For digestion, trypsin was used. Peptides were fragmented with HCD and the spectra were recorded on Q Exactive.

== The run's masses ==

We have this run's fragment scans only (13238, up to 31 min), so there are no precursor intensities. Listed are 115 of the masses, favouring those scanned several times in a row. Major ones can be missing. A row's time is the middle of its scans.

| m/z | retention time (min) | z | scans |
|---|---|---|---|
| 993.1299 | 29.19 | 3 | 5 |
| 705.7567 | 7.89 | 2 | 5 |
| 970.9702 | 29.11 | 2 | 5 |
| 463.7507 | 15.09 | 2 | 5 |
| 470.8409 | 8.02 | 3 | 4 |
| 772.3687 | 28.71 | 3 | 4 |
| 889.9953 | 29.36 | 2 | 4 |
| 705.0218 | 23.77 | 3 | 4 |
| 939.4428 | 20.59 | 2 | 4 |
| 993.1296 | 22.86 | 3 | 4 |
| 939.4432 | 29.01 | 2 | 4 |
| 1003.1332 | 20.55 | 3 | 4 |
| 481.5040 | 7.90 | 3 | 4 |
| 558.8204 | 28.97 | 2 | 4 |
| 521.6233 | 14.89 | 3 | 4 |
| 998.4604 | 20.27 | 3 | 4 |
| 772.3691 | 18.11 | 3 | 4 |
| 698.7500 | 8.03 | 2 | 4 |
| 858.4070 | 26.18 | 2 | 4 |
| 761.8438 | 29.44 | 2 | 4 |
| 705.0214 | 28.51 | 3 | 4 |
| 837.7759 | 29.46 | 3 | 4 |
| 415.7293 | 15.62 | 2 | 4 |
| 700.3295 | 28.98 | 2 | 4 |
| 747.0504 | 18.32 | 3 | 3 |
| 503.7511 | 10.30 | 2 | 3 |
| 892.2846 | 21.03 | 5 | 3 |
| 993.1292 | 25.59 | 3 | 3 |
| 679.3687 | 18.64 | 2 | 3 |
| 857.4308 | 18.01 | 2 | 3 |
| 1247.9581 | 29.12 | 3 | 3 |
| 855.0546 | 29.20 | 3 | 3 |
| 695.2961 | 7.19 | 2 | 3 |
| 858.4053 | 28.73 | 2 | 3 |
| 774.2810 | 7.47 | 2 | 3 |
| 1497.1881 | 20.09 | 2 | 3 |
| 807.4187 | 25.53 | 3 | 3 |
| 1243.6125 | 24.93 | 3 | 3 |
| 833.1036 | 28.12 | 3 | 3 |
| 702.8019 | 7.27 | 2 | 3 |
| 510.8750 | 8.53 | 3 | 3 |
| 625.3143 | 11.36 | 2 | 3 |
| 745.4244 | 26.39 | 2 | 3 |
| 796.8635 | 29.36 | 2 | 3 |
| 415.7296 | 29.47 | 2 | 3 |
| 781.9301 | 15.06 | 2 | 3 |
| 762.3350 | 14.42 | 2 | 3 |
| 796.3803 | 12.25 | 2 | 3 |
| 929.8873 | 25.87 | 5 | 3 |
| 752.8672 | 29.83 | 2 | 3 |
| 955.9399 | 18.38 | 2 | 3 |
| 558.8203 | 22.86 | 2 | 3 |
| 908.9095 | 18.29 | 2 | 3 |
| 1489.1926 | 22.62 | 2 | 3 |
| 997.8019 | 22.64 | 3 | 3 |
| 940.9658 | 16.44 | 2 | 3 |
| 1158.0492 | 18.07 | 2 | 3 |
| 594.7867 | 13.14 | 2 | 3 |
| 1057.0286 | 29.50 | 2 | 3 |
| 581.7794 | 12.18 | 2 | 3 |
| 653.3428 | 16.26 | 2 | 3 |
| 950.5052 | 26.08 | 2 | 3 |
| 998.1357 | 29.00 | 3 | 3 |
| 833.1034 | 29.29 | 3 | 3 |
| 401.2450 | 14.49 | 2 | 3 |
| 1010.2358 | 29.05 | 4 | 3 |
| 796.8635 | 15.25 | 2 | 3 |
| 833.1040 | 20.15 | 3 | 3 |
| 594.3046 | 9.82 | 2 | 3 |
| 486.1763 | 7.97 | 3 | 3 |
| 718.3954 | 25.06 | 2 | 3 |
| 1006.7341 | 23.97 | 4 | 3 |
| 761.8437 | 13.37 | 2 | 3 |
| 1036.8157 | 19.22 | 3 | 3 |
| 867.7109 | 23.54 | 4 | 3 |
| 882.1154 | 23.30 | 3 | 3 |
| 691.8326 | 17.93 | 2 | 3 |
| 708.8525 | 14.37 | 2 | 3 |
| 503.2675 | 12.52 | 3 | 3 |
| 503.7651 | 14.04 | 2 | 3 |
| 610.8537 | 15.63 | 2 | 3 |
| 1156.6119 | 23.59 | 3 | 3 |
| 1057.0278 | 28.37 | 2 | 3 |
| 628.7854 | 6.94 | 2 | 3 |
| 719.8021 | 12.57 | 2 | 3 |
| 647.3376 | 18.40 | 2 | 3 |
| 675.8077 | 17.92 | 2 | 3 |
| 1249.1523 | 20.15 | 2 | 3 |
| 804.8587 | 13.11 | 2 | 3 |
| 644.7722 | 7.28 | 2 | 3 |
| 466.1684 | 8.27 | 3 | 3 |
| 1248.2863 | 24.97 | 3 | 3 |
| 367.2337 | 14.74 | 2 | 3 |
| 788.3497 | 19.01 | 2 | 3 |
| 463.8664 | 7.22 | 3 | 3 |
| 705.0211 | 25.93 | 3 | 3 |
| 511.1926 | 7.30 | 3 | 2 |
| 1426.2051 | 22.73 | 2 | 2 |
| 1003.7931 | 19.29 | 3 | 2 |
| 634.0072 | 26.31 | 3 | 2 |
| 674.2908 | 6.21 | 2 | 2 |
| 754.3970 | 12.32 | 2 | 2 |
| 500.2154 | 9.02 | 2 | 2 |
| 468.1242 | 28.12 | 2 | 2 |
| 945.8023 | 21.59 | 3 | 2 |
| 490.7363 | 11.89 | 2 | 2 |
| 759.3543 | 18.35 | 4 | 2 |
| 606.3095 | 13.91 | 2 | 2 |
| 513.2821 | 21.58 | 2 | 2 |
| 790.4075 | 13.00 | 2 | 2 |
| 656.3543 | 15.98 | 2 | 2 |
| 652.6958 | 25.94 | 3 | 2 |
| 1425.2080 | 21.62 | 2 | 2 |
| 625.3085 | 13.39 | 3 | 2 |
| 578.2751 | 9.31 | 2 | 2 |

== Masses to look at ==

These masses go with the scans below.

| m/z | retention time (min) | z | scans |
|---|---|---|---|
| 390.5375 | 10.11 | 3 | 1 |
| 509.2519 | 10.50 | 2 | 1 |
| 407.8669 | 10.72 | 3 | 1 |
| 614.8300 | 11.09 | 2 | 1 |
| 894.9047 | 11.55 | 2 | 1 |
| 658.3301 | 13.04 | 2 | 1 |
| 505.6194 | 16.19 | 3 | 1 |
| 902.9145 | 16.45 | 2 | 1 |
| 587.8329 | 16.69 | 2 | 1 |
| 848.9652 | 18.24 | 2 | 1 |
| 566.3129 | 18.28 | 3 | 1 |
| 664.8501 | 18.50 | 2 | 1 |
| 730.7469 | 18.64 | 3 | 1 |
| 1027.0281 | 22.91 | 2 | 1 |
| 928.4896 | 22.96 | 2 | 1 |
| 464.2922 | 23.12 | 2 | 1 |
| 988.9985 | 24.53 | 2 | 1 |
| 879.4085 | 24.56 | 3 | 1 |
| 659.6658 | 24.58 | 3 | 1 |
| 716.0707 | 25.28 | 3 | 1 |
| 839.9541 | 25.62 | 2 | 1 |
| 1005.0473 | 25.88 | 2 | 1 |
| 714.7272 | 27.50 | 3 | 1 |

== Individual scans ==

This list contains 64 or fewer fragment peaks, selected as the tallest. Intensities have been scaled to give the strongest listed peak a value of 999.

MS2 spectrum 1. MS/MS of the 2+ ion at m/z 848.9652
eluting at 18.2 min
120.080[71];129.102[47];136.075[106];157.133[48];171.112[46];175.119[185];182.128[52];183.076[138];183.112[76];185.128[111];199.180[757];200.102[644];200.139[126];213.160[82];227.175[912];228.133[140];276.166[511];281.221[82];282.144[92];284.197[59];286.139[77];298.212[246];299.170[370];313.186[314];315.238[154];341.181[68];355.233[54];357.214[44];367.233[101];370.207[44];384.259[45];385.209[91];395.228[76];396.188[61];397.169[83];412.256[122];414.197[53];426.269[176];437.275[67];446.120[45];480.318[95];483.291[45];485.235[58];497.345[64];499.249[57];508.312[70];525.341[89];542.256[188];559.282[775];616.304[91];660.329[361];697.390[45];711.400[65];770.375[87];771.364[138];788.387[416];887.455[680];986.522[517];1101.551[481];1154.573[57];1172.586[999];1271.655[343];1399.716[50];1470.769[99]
Sequences that fit: none found

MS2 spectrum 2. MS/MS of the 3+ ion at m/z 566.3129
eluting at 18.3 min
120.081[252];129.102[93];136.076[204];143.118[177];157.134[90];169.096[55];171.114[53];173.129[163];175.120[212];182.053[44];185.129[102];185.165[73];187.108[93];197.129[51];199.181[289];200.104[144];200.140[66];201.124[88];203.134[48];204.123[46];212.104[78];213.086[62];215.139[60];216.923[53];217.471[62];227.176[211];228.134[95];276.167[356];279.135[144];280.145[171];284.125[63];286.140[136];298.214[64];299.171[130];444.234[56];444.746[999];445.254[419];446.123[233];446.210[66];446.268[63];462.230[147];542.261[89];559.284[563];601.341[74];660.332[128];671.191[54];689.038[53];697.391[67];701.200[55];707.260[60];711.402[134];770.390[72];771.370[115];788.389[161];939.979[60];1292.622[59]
Sequences that fit: no peptide assigned

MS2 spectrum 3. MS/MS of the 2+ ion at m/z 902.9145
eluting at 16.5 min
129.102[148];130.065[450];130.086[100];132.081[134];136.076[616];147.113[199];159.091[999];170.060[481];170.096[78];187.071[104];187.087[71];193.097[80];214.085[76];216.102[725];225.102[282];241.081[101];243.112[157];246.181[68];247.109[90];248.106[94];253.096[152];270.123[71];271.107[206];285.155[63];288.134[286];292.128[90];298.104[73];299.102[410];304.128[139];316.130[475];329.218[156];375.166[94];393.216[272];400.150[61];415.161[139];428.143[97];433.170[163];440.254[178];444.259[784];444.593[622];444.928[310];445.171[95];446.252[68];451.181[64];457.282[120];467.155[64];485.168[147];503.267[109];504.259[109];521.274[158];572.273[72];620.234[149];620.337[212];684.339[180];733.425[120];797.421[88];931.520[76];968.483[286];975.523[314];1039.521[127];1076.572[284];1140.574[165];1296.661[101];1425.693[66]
Sequences that fit:
1. WEEGYTAGNLYQM(+15.99)VK, probability 99%
Fragment matches: 159.091 [Imm-W], 136.076 [Imm-Y], 316.130 [b_2], 975.523 [y_9-CH4SO], 288.134 [a_2], 968.483 [y_8], 1076.572 [y_10-CH4SO], 393.216 [y_3], 620.337 [y_5-CH4SO], 147.113 [y_1], 684.339 [y_5], 1140.574 [y_10], 521.274 [y_4], 329.218 [y_3-CH4SO], 129.102 [y_1-H2O], 1039.521 [y_9], 733.425 [y_6-CH4SO], 503.267 [y_4-H2O], 1296.661 [y_12-CH4SO], 130.086 [y_1-NH3], 445.171 [b_3], 797.421 [y_6], 246.181 [y_2], 1425.693 [y_13-CH4SO], 451.181 [int. EGYT], 285.155 [int. GNL]

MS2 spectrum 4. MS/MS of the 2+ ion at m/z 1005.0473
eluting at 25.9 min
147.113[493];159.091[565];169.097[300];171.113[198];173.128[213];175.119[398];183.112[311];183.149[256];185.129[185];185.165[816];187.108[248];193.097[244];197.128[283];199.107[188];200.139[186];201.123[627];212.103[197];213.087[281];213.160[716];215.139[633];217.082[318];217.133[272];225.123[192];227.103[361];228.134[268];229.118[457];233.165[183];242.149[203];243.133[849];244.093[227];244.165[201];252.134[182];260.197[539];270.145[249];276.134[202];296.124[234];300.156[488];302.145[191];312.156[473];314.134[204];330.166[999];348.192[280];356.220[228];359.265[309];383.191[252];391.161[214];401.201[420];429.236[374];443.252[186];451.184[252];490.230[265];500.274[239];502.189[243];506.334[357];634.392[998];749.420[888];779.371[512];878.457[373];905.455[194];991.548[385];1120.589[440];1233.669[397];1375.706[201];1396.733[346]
Sequences that fit:
1. VLTDLAYLEIEN(+0.98)GAFVLK, probability 99%
Fragment matches: 330.166 [int. LTD], 634.392 [y_6], 749.420 [y_7], 185.165 [a_2], 213.160 [b_2], 260.197 [y_2], 147.113 [y_1], 300.156 [int. DLA], 312.156 [int. LTD-H2O], 1120.589 [y_10], 401.201 [int. TDLA], 1233.669 [y_11], 991.548 [y_9], 429.236 [b_4], 878.457 [y_8], 506.334 [y_4], 1396.733 [y_12], 359.265 [y_3], 348.192 [int. LAY], 356.220 [int. LEI], 244.093 [int. N(+0.98)GA], 391.161 [int. N(+0.98)GAF], 276.134 [int. GAF], 1375.706 [b_12], 443.252 [int. LTDL]

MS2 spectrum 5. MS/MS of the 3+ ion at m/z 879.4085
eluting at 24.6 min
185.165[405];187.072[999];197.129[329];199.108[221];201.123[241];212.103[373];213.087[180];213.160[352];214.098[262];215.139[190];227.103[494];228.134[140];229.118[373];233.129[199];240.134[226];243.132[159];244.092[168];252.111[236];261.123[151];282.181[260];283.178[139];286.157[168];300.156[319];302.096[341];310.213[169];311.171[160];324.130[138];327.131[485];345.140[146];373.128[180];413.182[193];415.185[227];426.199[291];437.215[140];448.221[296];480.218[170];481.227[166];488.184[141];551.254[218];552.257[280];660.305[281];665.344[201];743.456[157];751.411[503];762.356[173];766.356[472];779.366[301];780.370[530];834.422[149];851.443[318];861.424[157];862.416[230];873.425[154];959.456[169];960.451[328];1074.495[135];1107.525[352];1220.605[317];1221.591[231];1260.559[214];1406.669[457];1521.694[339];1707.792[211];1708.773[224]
Sequences that fit:
1. DAIDAGTVWWDGELFSGRPDWDK, probability 99%
Fragment matches: 187.072 [b_2], 1406.669 [y_12], 1107.525 [y_9], 1521.694 [y_13], 960.451 [y_8], 300.156 [b_3], 1220.605 [y_10], 448.221 [y_3], 660.305 [y_5], 415.185 [b_4], 1707.792 [y_14], 244.092 [int. DAG], 873.425 [y_7], 345.140 [int. DAGT], 437.215 [y_7^2]

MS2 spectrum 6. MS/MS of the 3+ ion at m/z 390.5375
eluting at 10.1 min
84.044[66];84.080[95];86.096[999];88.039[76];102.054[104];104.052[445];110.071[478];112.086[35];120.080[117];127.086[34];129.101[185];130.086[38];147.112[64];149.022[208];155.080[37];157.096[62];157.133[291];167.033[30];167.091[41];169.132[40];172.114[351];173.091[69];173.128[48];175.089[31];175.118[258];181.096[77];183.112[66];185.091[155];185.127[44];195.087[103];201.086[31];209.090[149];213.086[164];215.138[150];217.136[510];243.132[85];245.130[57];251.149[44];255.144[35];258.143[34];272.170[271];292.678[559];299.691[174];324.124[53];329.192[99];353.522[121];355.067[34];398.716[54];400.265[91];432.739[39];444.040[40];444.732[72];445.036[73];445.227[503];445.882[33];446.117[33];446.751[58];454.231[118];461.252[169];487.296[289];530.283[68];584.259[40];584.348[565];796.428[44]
Sequences that fit:
1. MIEPDPSKPR, probability 99%
Fragment matches: 86.096 [Imm-L/I], 584.348 [y_5], 292.678 [y_5^2], 217.136 [a_2], 104.052 [Imm-M], 487.296 [y_4], 272.170 [y_2], 175.118 [y_1], 213.086 [int. PD], 185.091 [int. PS], 215.138 [int. IE-CO], 454.231 [y_8-H2O^2], 102.054 [Imm-E], 84.080 [Imm-K-NH3], 400.265 [y_3], 243.132 [int. IE], 88.039 [Imm-D], 84.044 [Imm-E-H2O], 157.096 [int. PS-CO], 245.130 [b_2], 398.716 [y_7^2], 796.428 [y_7], 255.144 [y_2-NH3], 112.086 [Imm-R-NH3]

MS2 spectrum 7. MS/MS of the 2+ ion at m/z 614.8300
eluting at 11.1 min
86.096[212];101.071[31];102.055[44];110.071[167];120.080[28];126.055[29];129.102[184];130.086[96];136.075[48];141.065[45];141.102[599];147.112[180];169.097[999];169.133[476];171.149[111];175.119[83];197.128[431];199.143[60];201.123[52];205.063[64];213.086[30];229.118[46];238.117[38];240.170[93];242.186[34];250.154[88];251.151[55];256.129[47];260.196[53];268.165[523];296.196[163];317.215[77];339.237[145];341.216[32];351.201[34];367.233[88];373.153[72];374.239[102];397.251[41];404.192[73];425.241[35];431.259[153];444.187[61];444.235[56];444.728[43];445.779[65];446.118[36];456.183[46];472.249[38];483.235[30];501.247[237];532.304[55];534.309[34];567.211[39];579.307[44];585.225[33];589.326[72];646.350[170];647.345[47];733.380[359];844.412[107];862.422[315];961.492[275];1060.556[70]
Sequences that fit:
1. APVVESGGTGGGLK, probability 99%
Fragment matches: 169.097 [b_2], 141.102 [a_2], 268.165 [b_3], 169.133 [int. PV-CO], 197.128 [int. PV], 733.380 [y_9], 862.422 [y_10], 961.492 [y_11], 86.096 [Imm-L/I], 129.102 [y_1-H2O], 147.112 [y_1], 646.350 [y_8], 296.196 [int. PVV], 431.259 [y_5], 339.237 [a_4], 171.149 [int. VV-CO], 844.412 [y_10-H2O], 374.239 [y_4], 130.086 [y_1-NH3], 240.170 [a_3], 250.154 [b_3-H2O], 367.233 [b_4], 317.215 [y_3], 589.326 [y_7], 1060.556 [y_12], 199.143 [int. VV], 532.304 [y_6], 260.196 [y_2], 201.123 [int. VE-CO], 229.118 [int. VE], 102.055 [Imm-E], 579.307 [y_13^2], 472.249 [y_11-H2O^2], 425.241 [int. PVVE], 242.186 [y_2-H2O]

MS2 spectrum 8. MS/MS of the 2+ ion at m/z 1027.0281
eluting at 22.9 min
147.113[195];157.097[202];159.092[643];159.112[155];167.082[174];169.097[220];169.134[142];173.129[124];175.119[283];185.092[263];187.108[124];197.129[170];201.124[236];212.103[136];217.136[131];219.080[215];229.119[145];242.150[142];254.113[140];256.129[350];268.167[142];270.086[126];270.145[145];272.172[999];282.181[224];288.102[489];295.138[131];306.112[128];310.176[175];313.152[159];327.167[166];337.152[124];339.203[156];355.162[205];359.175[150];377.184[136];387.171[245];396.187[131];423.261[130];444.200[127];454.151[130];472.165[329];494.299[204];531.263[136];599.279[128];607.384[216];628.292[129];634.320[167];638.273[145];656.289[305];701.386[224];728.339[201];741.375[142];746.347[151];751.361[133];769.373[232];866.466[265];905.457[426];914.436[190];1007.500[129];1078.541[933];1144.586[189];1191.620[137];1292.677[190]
Sequences that fit:
1. MSSVLGSVTIPDGSDLALYK, probability 99%
Fragment matches: 1078.541 [y_10], 288.102 [b_3-H2O], 472.165 [int. PDGSD], 866.466 [y_8], 387.171 [b_4-H2O], 607.384 [y_5], 219.080 [b_2], 494.299 [y_4], 147.113 [y_1], 1292.677 [y_12], 310.176 [y_2], 1191.620 [y_11], 531.263 [y_10-NH3^2], 423.261 [y_3], 306.112 [b_3]

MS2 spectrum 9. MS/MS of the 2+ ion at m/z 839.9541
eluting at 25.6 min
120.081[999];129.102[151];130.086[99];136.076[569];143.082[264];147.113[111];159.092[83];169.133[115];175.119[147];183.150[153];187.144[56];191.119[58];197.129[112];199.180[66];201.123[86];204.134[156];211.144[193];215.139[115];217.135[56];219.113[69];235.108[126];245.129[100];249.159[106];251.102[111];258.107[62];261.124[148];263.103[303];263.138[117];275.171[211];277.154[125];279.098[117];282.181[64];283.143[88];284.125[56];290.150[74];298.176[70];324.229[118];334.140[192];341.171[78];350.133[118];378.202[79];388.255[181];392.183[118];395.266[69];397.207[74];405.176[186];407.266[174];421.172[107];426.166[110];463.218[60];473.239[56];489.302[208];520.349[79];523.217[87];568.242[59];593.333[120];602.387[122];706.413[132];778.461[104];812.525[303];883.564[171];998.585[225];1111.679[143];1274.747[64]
Sequences that fit:
1. AAFDYLDAPILTIAGK, probability 99%
Fragment matches: 120.081 [Imm-F], 136.076 [Imm-Y], 812.525 [y_8], 263.103 [int. FD], 143.082 [b_2], 998.585 [y_10], 275.171 [y_3], 489.302 [y_5], 211.144 [int. PI], 334.140 [int. AFD], 405.176 [b_4], 388.255 [y_4], 883.564 [y_9], 204.134 [y_2], 183.150 [int. PI-CO], 129.102 [y_1-H2O], 1111.679 [y_11], 235.108 [int. FD-CO], 277.154 [int. YL], 602.387 [y_6], 324.229 [int. PIL], 392.183 [int. DYL], 279.098 [int. DY], 215.139 [int. LT], 197.129 [int. LT-H2O], 147.113 [y_1], 251.102 [int. DY-CO], 426.166 [int. FDY], 249.159 [int. YL-CO], 130.086 [y_1-NH3], 290.150 [b_3], 397.207 [int. LDAP], 219.113 [int. AF], 395.266 [int. APIL], 282.181 [int. API], 1274.747 [y_12], 463.218 [int. YLDA], 568.242 [b_5], 191.119 [int. AF-CO], 187.144 [int. LT-CO], 284.125 [int. DAP]

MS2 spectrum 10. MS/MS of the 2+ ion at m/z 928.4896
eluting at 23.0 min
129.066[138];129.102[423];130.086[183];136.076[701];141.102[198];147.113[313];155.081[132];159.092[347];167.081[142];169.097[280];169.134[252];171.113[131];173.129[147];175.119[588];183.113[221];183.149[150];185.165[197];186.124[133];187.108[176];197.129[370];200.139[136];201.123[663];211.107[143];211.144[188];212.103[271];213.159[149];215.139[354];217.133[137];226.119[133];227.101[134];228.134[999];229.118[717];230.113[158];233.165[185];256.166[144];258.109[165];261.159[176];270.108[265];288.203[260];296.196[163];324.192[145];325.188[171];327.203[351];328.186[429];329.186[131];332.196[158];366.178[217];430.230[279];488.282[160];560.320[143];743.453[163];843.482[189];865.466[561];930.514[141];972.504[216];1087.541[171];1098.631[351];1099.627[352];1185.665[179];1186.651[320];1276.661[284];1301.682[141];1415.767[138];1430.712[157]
Sequences that fit:
1. LNVVEDTIENQIAELR, probability 99%
Fragment matches: 228.134 [b_2], 175.119 [y_1], 328.186 [int. VVE], 327.203 [b_3], 1186.651 [y_10], 288.203 [y_2], 972.504 [y_8], 488.282 [y_4], 1430.712 [y_12], 211.107 [b_2-NH3], 200.139 [a_2]

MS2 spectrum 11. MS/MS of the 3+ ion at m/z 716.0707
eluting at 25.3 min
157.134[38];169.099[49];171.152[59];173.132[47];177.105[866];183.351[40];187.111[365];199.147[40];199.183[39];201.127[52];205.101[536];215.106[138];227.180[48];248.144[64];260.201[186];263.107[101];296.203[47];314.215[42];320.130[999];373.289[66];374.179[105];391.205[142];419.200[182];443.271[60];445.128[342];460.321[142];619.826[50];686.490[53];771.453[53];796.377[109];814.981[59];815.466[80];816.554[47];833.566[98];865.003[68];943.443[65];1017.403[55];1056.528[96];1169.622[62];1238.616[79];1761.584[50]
Sequences that fit:
1. GFDVVSGGTKN(+0.98)HLFLLSLIK, probability 85%
Fragment matches: 320.130 [b_3], 177.105 [a_2], 205.101 [b_2], 187.111 [int. VS], 260.201 [y_2], 419.200 [b_4], 391.205 [a_4], 460.321 [y_4], 215.106 [int. DV], 263.107 [int. FD], 833.566 [y_7], 373.289 [y_3], 814.981 [y_15^2], 171.152 [int. VV-CO], 686.490 [y_6], 201.127 [int. LS], 169.099 [int. VS-H2O], 227.180 [int. LL], 173.132 [int. LS-CO], 296.203 [int. LLS-H2O], 314.215 [int. LLS], 199.147 [int. VV], 199.183 [int. LL-CO]

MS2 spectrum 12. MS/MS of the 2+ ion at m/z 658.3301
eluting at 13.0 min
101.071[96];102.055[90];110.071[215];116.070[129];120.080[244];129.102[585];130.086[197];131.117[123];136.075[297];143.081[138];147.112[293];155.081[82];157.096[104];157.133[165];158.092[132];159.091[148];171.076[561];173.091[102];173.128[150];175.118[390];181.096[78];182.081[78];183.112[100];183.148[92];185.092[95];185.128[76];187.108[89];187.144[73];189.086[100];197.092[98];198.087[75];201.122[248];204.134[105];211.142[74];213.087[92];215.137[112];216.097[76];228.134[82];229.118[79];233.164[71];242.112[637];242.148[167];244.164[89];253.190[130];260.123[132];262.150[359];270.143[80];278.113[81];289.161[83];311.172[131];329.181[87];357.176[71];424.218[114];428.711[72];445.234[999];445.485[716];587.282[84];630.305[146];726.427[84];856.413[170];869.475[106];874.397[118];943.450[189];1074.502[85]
Sequences that fit:
1. STAISPTAYNYK, probability 99%
Fragment matches: 242.112 [b_3-H2O], 129.102 [y_1-H2O], 171.076 [b_2-H2O], 136.075 [Imm-Y], 147.112 [y_1], 130.086 [y_1-NH3], 943.450 [y_8], 856.413 [y_7], 260.123 [b_3], 424.218 [y_3], 189.086 [b_2], 587.282 [y_4], 270.143 [int. PTA], 428.711 [y_7^2], 357.176 [int. SPTA]

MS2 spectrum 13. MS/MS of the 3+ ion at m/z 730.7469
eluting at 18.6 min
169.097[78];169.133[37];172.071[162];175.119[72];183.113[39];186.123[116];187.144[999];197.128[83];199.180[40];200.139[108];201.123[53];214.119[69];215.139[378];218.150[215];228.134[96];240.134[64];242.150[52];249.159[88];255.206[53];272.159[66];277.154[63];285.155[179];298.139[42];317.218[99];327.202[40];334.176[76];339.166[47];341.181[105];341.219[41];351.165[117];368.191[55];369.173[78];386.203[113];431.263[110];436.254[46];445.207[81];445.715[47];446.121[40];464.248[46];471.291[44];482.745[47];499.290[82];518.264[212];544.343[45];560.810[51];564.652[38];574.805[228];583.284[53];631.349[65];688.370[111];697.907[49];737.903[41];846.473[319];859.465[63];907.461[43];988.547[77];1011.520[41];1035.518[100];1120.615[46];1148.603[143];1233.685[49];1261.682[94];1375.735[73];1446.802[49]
Sequences that fit:
1. TLGNLPAEERPQVGALINVAK, probability 90%
Fragment matches: 187.144 [a_2], 215.139 [b_2], 846.473 [y_16^2], 218.150 [y_2], 285.155 [int. LGN], 172.071 [int. GN], 186.123 [int. NV-CO], 386.203 [b_4], 431.263 [y_4], 200.139 [y_2-H2O], 317.218 [y_3], 228.134 [int. NL], 197.128 [b_2-H2O], 499.290 [b_5], 369.173 [b_4-NH3], 169.097 [int. PA], 988.547 [y_19^2], 214.119 [int. NV], 272.159 [b_3], 368.191 [b_4-H2O], 583.284 [int. PAEER], 201.123 [y_2-NH3], 242.150 [int. GAL], 697.907 [y_13^2], 544.343 [y_5], 471.291 [a_5], 298.139 [int. PAE], 341.219 [int. LIN], 327.202 [int. INV]

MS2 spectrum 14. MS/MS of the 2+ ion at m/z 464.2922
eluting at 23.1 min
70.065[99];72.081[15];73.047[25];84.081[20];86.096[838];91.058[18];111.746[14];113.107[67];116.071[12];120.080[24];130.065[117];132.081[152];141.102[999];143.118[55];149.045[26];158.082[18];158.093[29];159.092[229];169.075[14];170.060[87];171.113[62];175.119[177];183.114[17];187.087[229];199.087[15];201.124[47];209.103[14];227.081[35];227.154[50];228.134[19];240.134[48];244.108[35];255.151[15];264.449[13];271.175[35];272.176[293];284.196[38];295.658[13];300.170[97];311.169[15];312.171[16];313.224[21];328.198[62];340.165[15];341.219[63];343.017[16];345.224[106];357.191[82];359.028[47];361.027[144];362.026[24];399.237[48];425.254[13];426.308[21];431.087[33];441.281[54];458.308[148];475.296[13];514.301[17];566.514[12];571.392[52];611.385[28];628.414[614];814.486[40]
Sequences that fit: no peptide assigned

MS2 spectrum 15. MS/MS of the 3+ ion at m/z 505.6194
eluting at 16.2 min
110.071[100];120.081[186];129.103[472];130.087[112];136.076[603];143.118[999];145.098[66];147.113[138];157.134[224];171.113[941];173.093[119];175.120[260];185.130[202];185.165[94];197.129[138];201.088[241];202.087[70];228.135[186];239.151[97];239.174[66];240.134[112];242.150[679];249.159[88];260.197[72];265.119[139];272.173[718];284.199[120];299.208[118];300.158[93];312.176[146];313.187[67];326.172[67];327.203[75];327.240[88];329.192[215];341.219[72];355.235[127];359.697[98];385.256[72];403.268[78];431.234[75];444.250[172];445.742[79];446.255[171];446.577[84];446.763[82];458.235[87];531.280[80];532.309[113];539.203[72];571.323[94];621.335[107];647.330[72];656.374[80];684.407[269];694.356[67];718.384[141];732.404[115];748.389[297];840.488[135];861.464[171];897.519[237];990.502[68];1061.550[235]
Sequences that fit:
1. LGIAVAELTDEQKK, probability 99%
Fragment matches: 143.118 [a_2], 171.113 [b_2], 242.150 [int. GIA], 129.103 [y_1-H2O], 748.389 [y_6], 1061.550 [y_9], 861.464 [y_7], 147.113 [y_1], 355.235 [b_4], 284.199 [b_3], 532.309 [y_4], 130.087 [y_1-NH3], 300.158 [int. VAE], 327.240 [a_4], 531.280 [y_9^2], 403.268 [y_3], 431.234 [y_7^2], 341.219 [int. GIAV], 385.256 [y_3-H2O], 647.330 [y_5], 990.502 [y_8]

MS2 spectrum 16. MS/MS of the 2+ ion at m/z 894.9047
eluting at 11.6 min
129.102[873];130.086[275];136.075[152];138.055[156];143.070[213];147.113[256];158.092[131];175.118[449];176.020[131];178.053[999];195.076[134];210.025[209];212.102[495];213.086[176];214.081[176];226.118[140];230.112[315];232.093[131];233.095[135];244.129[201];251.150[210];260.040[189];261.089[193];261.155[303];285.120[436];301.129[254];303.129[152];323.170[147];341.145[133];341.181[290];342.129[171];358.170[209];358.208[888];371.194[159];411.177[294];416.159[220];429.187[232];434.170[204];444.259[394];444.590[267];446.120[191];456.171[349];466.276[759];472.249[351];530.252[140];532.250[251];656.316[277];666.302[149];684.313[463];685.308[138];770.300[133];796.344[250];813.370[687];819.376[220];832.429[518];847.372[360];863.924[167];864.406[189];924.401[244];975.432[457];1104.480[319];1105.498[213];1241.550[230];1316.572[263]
Sequences that fit:
1. SGSAMLHYQPEDNPNK via the M+1 peak, probability 99%
Fragment matches: 358.208 [y_3], 129.102 [y_1-H2O], 813.370 [y_7], 212.102 [int. NP], 684.313 [b_7], 975.432 [b_9], 285.120 [b_4-H2O], 847.372 [b_8], 472.249 [y_4], 456.171 [int. PEDN], 1104.480 [y_9], 261.155 [y_2], 341.181 [y_3-NH3], 656.316 [a_7], 130.086 [y_1-NH3], 147.113 [y_1], 301.129 [int. HY], 796.344 [y_7-NH3], 924.401 [y_8-NH3], 429.187 [int. HYQ], 1241.550 [y_10], 416.159 [b_5-H2O], 819.376 [a_8], 251.150 [int. LH], 434.170 [b_5], 244.129 [y_2-NH3], 214.081 [b_3-H2O], 342.129 [int. PED], 303.129 [b_4], 136.075 [Imm-Y], 666.302 [b_7-H2O], 226.118 [int. QP], 232.093 [b_3]

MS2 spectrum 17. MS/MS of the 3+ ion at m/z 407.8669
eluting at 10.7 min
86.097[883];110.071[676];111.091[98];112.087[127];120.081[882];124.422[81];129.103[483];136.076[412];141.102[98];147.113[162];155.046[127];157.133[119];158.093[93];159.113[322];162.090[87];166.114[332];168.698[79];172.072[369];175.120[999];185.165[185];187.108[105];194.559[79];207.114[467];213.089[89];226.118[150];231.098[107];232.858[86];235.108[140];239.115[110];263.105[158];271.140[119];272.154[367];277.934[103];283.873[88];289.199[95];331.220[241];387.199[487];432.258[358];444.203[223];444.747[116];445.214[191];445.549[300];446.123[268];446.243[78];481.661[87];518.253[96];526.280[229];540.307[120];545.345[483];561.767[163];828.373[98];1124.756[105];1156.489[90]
Sequences that fit:
1. VSFDTEPDRR, probability 99%
Fragment matches: 175.120 [y_1], 120.081 [Imm-F], 387.199 [y_6^2], 272.154 [y_4^2], 166.114 [y_2^2], 159.113 [a_2], 331.220 [y_2], 526.280 [y_4-NH3], 561.767 [y_9^2], 112.087 [Imm-R-NH3], 187.108 [b_2], 518.253 [y_8^2], 158.093 [y_1-NH3], 446.243 [y_3]

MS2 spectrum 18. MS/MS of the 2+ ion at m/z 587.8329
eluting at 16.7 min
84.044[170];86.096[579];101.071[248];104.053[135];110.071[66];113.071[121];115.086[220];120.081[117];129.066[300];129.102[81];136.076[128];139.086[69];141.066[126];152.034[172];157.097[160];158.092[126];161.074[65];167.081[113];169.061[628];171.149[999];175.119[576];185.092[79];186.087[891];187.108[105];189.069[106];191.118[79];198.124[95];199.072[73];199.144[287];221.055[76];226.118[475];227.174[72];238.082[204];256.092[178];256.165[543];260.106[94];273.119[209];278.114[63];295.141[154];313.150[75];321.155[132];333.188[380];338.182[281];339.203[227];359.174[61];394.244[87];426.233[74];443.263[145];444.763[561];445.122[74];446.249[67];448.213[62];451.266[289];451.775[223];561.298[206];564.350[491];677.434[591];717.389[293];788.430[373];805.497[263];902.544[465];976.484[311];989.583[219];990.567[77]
Sequences that fit:
1. GQSPQLLIYR, probability 99%
Fragment matches: 186.087 [b_2], 169.061 [b_2-NH3], 677.434 [y_5], 86.096 [Imm-L/I], 175.119 [y_1], 564.350 [y_4], 226.118 [int. PQ], 902.544 [y_7], 451.266 [y_3], 338.182 [y_2], 805.497 [y_6], 101.071 [Imm-Q], 339.203 [int. PQL], 451.775 [y_7^2], 989.583 [y_8], 273.119 [b_3], 256.092 [b_3-NH3], 84.044 [Imm-Q-NH3], 157.097 [int. SP-CO], 295.141 [int. QSP-H2O], 443.263 [y_7-NH3^2], 321.155 [y_2-NH3], 136.076 [Imm-Y], 158.092 [a_2], 167.081 [int. SP-H2O], 198.124 [int. PQ-CO], 185.092 [int. SP], 313.150 [int. QSP], 426.233 [int. SPQL], 227.174 [int. LL]

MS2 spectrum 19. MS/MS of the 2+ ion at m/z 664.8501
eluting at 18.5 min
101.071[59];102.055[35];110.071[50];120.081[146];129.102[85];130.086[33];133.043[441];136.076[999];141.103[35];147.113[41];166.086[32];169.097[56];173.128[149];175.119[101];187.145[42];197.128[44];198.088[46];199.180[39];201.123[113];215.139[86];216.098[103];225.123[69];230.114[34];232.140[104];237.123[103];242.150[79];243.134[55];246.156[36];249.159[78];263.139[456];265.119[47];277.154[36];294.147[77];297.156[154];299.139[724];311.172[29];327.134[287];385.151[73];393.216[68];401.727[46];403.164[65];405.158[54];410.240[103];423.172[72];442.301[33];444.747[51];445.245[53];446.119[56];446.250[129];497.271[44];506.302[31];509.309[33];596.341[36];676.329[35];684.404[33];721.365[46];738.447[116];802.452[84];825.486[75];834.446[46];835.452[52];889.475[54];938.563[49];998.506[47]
Sequences that fit:
1. YYLSPAQLVM(+15.99)K, probability 99%
Fragment matches: 136.076 [Imm-Y], 299.139 [a_2], 327.134 [b_2], 297.156 [int. PAQ], 738.447 [y_7-CH4SO], 410.240 [int. PAQL], 129.102 [y_1-H2O], 802.452 [y_7], 294.147 [y_2], 825.486 [y_8-CH4SO], 393.216 [y_3], 101.071 [Imm-Q], 889.475 [y_8], 445.245 [y_8^2], 938.563 [y_9-CH4SO], 401.727 [y_7^2], 147.113 [y_1], 442.301 [y_4-CH4SO], 509.309 [int. PAQLV], 130.086 [y_1-NH3], 506.302 [y_4]

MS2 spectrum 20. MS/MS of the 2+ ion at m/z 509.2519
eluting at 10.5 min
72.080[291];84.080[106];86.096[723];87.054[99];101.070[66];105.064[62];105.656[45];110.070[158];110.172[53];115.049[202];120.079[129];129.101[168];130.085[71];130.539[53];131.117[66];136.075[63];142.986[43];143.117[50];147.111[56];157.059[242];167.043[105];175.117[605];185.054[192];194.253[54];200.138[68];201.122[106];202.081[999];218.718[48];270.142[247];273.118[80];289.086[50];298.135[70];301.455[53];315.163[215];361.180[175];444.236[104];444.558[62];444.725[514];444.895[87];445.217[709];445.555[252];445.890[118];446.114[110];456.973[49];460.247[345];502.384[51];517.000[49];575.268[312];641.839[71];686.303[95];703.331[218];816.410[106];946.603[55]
Sequences that fit:
1. SNLQDVADR, probability 99%
Fragment matches: 202.081 [b_2], 86.096 [Imm-L/I], 175.117 [y_1], 460.247 [y_4], 575.268 [y_5], 72.080 [Imm-V], 703.331 [y_6], 315.163 [b_3], 185.054 [b_2-NH3], 361.180 [y_3], 816.410 [y_7], 87.054 [Imm-N], 686.303 [y_6-NH3], 273.118 [y_2-NH3], 298.135 [b_3-NH3], 101.070 [Imm-Q]

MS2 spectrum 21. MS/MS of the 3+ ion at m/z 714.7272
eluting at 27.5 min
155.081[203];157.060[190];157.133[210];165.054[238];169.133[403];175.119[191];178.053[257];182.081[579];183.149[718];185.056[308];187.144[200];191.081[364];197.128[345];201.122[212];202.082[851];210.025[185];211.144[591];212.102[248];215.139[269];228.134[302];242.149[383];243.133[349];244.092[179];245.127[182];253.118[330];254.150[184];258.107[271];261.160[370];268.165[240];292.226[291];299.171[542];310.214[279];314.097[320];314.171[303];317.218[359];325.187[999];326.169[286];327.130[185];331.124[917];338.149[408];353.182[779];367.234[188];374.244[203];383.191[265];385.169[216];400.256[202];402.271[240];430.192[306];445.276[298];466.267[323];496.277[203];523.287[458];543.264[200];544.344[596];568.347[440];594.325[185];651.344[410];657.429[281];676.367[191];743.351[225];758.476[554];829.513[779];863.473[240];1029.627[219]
Sequences that fit:
1. SNEVLEALQESLATIVQAVK, probability 99%
Fragment matches: 331.124 [b_3], 202.082 [b_2], 829.513 [y_8], 544.344 [y_5], 758.476 [y_7], 299.171 [int. VQA], 317.218 [y_3], 314.097 [b_3-NH3], 185.056 [b_2-NH3], 430.192 [b_4], 314.171 [int. LEA], 445.276 [y_4], 657.429 [y_6], 743.351 [b_7], 1029.627 [y_10]

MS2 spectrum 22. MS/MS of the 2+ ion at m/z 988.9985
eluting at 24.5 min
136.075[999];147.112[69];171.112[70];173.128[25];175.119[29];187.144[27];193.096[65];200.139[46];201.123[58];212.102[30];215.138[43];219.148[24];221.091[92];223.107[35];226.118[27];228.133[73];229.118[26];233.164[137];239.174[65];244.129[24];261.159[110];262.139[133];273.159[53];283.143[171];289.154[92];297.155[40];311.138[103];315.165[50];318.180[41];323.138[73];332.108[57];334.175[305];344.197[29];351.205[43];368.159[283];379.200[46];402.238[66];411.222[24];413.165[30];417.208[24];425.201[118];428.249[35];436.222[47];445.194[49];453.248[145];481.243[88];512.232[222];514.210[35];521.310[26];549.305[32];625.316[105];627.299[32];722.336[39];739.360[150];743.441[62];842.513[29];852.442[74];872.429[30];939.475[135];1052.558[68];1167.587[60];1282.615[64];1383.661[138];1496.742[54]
Sequences that fit:
1. IGYFLTDDLSLNLSYDK, probability 99%
Fragment matches: 136.075 [Imm-Y], 334.175 [b_3], 368.159 [int. GYF], 512.232 [y_4], 283.143 [int. YF-CO], 739.360 [y_6], 453.248 [a_4], 1383.661 [y_12], 233.164 [int. FL-CO], 939.475 [y_8], 262.139 [y_2], 425.201 [y_3], 261.159 [int. FL], 625.316 [y_5], 311.138 [int. YF], 221.091 [int. GY], 481.243 [b_4], 852.442 [y_7], 228.133 [int. LN], 171.112 [b_2], 147.112 [y_1], 1052.558 [y_9], 193.096 [int. GY-CO], 1282.615 [y_11], 1167.587 [y_10], 201.123 [int. LS], 332.108 [int. TDD], 1496.742 [y_13], 315.165 [int. SLN], 445.194 [int. LTDD], 200.139 [int. LN-CO], 215.138 [int. LT], 297.155 [int. SLN-H2O], 722.336 [y_6-NH3], 428.249 [int. LSLN], 187.144 [int. LT-CO], 229.118 [int. DL], 173.128 [int. LS-CO], 244.129 [y_2-H2O]

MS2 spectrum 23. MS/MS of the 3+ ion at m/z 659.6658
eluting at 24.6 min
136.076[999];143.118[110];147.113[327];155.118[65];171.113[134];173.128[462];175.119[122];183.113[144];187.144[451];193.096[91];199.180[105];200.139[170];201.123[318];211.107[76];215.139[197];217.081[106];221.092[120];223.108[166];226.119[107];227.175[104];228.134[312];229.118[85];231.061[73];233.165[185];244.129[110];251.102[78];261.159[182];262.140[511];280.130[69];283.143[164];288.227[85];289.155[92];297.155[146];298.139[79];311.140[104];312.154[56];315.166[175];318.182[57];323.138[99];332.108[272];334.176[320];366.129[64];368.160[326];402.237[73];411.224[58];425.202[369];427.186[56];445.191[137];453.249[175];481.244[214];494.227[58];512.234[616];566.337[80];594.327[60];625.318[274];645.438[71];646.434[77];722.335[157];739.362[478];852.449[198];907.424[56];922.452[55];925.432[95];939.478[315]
The same neutral mass as scan 22, at another charge and at about the same time. Recurring here: scan 22's y_1, y_2, y_3, y_4, y_5, y_6, y_7 and y_8.
Sequences that fit:
1. IGYFLTDDLSLNLSYDK, probability 99%
Fragment matches: 136.076 [Imm-Y], 512.234 [y_4], 262.140 [y_2], 739.362 [y_6], 173.128 [int. LS-CO], 187.144 [int. LT-CO], 425.202 [y_3], 147.113 [y_1], 368.160 [int. GYF], 334.176 [b_3], 201.123 [int. LS], 939.478 [y_8], 228.134 [int. LN], 625.318 [y_5], 332.108 [int. TDD], 481.244 [b_4], 852.449 [y_7], 215.139 [int. LT], 233.165 [int. FL-CO], 261.159 [int. FL], 315.166 [int. SLN], 453.249 [a_4], 200.139 [int. LN-CO], 223.108 [int. SY-CO], 283.143 [int. YF-CO], 722.335 [y_6-NH3], 297.155 [int. SLN-H2O], 183.113 [int. LS-H2O], 445.191 [int. LTDD], 171.113 [b_2], 221.092 [int. GY], 143.118 [a_2], 244.129 [y_2-H2O], 217.081 [int. TD], 311.140 [int. YF], 925.432 [b_8], 193.096 [int. GY-CO], 229.118 [int. DL], 566.337 [a_5], 251.102 [int. SY], 231.061 [int. DD], 366.129 [int. SYD], 594.327 [b_5], 494.227 [y_4-H2O], 907.424 [b_8-H2O], 922.452 [y_8-NH3]

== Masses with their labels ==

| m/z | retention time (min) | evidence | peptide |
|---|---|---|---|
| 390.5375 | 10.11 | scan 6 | MIEPDPSKPR |
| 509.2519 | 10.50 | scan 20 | SNLQDVADR |
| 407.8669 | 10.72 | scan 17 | VSFDTEPDRR |
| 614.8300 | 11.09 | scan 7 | APVVESGGTGGGLK |
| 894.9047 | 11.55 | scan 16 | SGSAMLHYQPEDNPNK via the M+1 peak |
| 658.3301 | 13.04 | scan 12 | STAISPTAYNYK |
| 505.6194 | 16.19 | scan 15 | LGIAVAELTDEQKK |
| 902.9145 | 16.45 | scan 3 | WEEGYTAGNLYQM(+15.99)VK |
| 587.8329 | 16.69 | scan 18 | GQSPQLLIYR |
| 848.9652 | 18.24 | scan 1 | not assigned |
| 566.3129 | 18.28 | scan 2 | not assigned |
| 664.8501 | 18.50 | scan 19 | YYLSPAQLVM(+15.99)K |
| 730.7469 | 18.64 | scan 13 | TLGNLPAEERPQVGALINVAK |
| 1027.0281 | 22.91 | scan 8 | MSSVLGSVTIPDGSDLALYK |
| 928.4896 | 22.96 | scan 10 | LNVVEDTIENQIAELR |
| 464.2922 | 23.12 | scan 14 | not assigned |
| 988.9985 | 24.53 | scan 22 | IGYFLTDDLSLNLSYDK |
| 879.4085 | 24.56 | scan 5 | DAIDAGTVWWDGELFSGRPDWDK |
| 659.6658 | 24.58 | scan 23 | IGYFLTDDLSLNLSYDK |
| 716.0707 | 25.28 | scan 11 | GFDVVSGGTKN(+0.98)HLFLLSLIK |
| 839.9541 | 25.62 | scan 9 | AAFDYLDAPILTIAGK |
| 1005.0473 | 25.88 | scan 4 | VLTDLAYLEIEN(+0.98)GAFVLK |
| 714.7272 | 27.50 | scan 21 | SNEVLEALQESLATIVQAVK |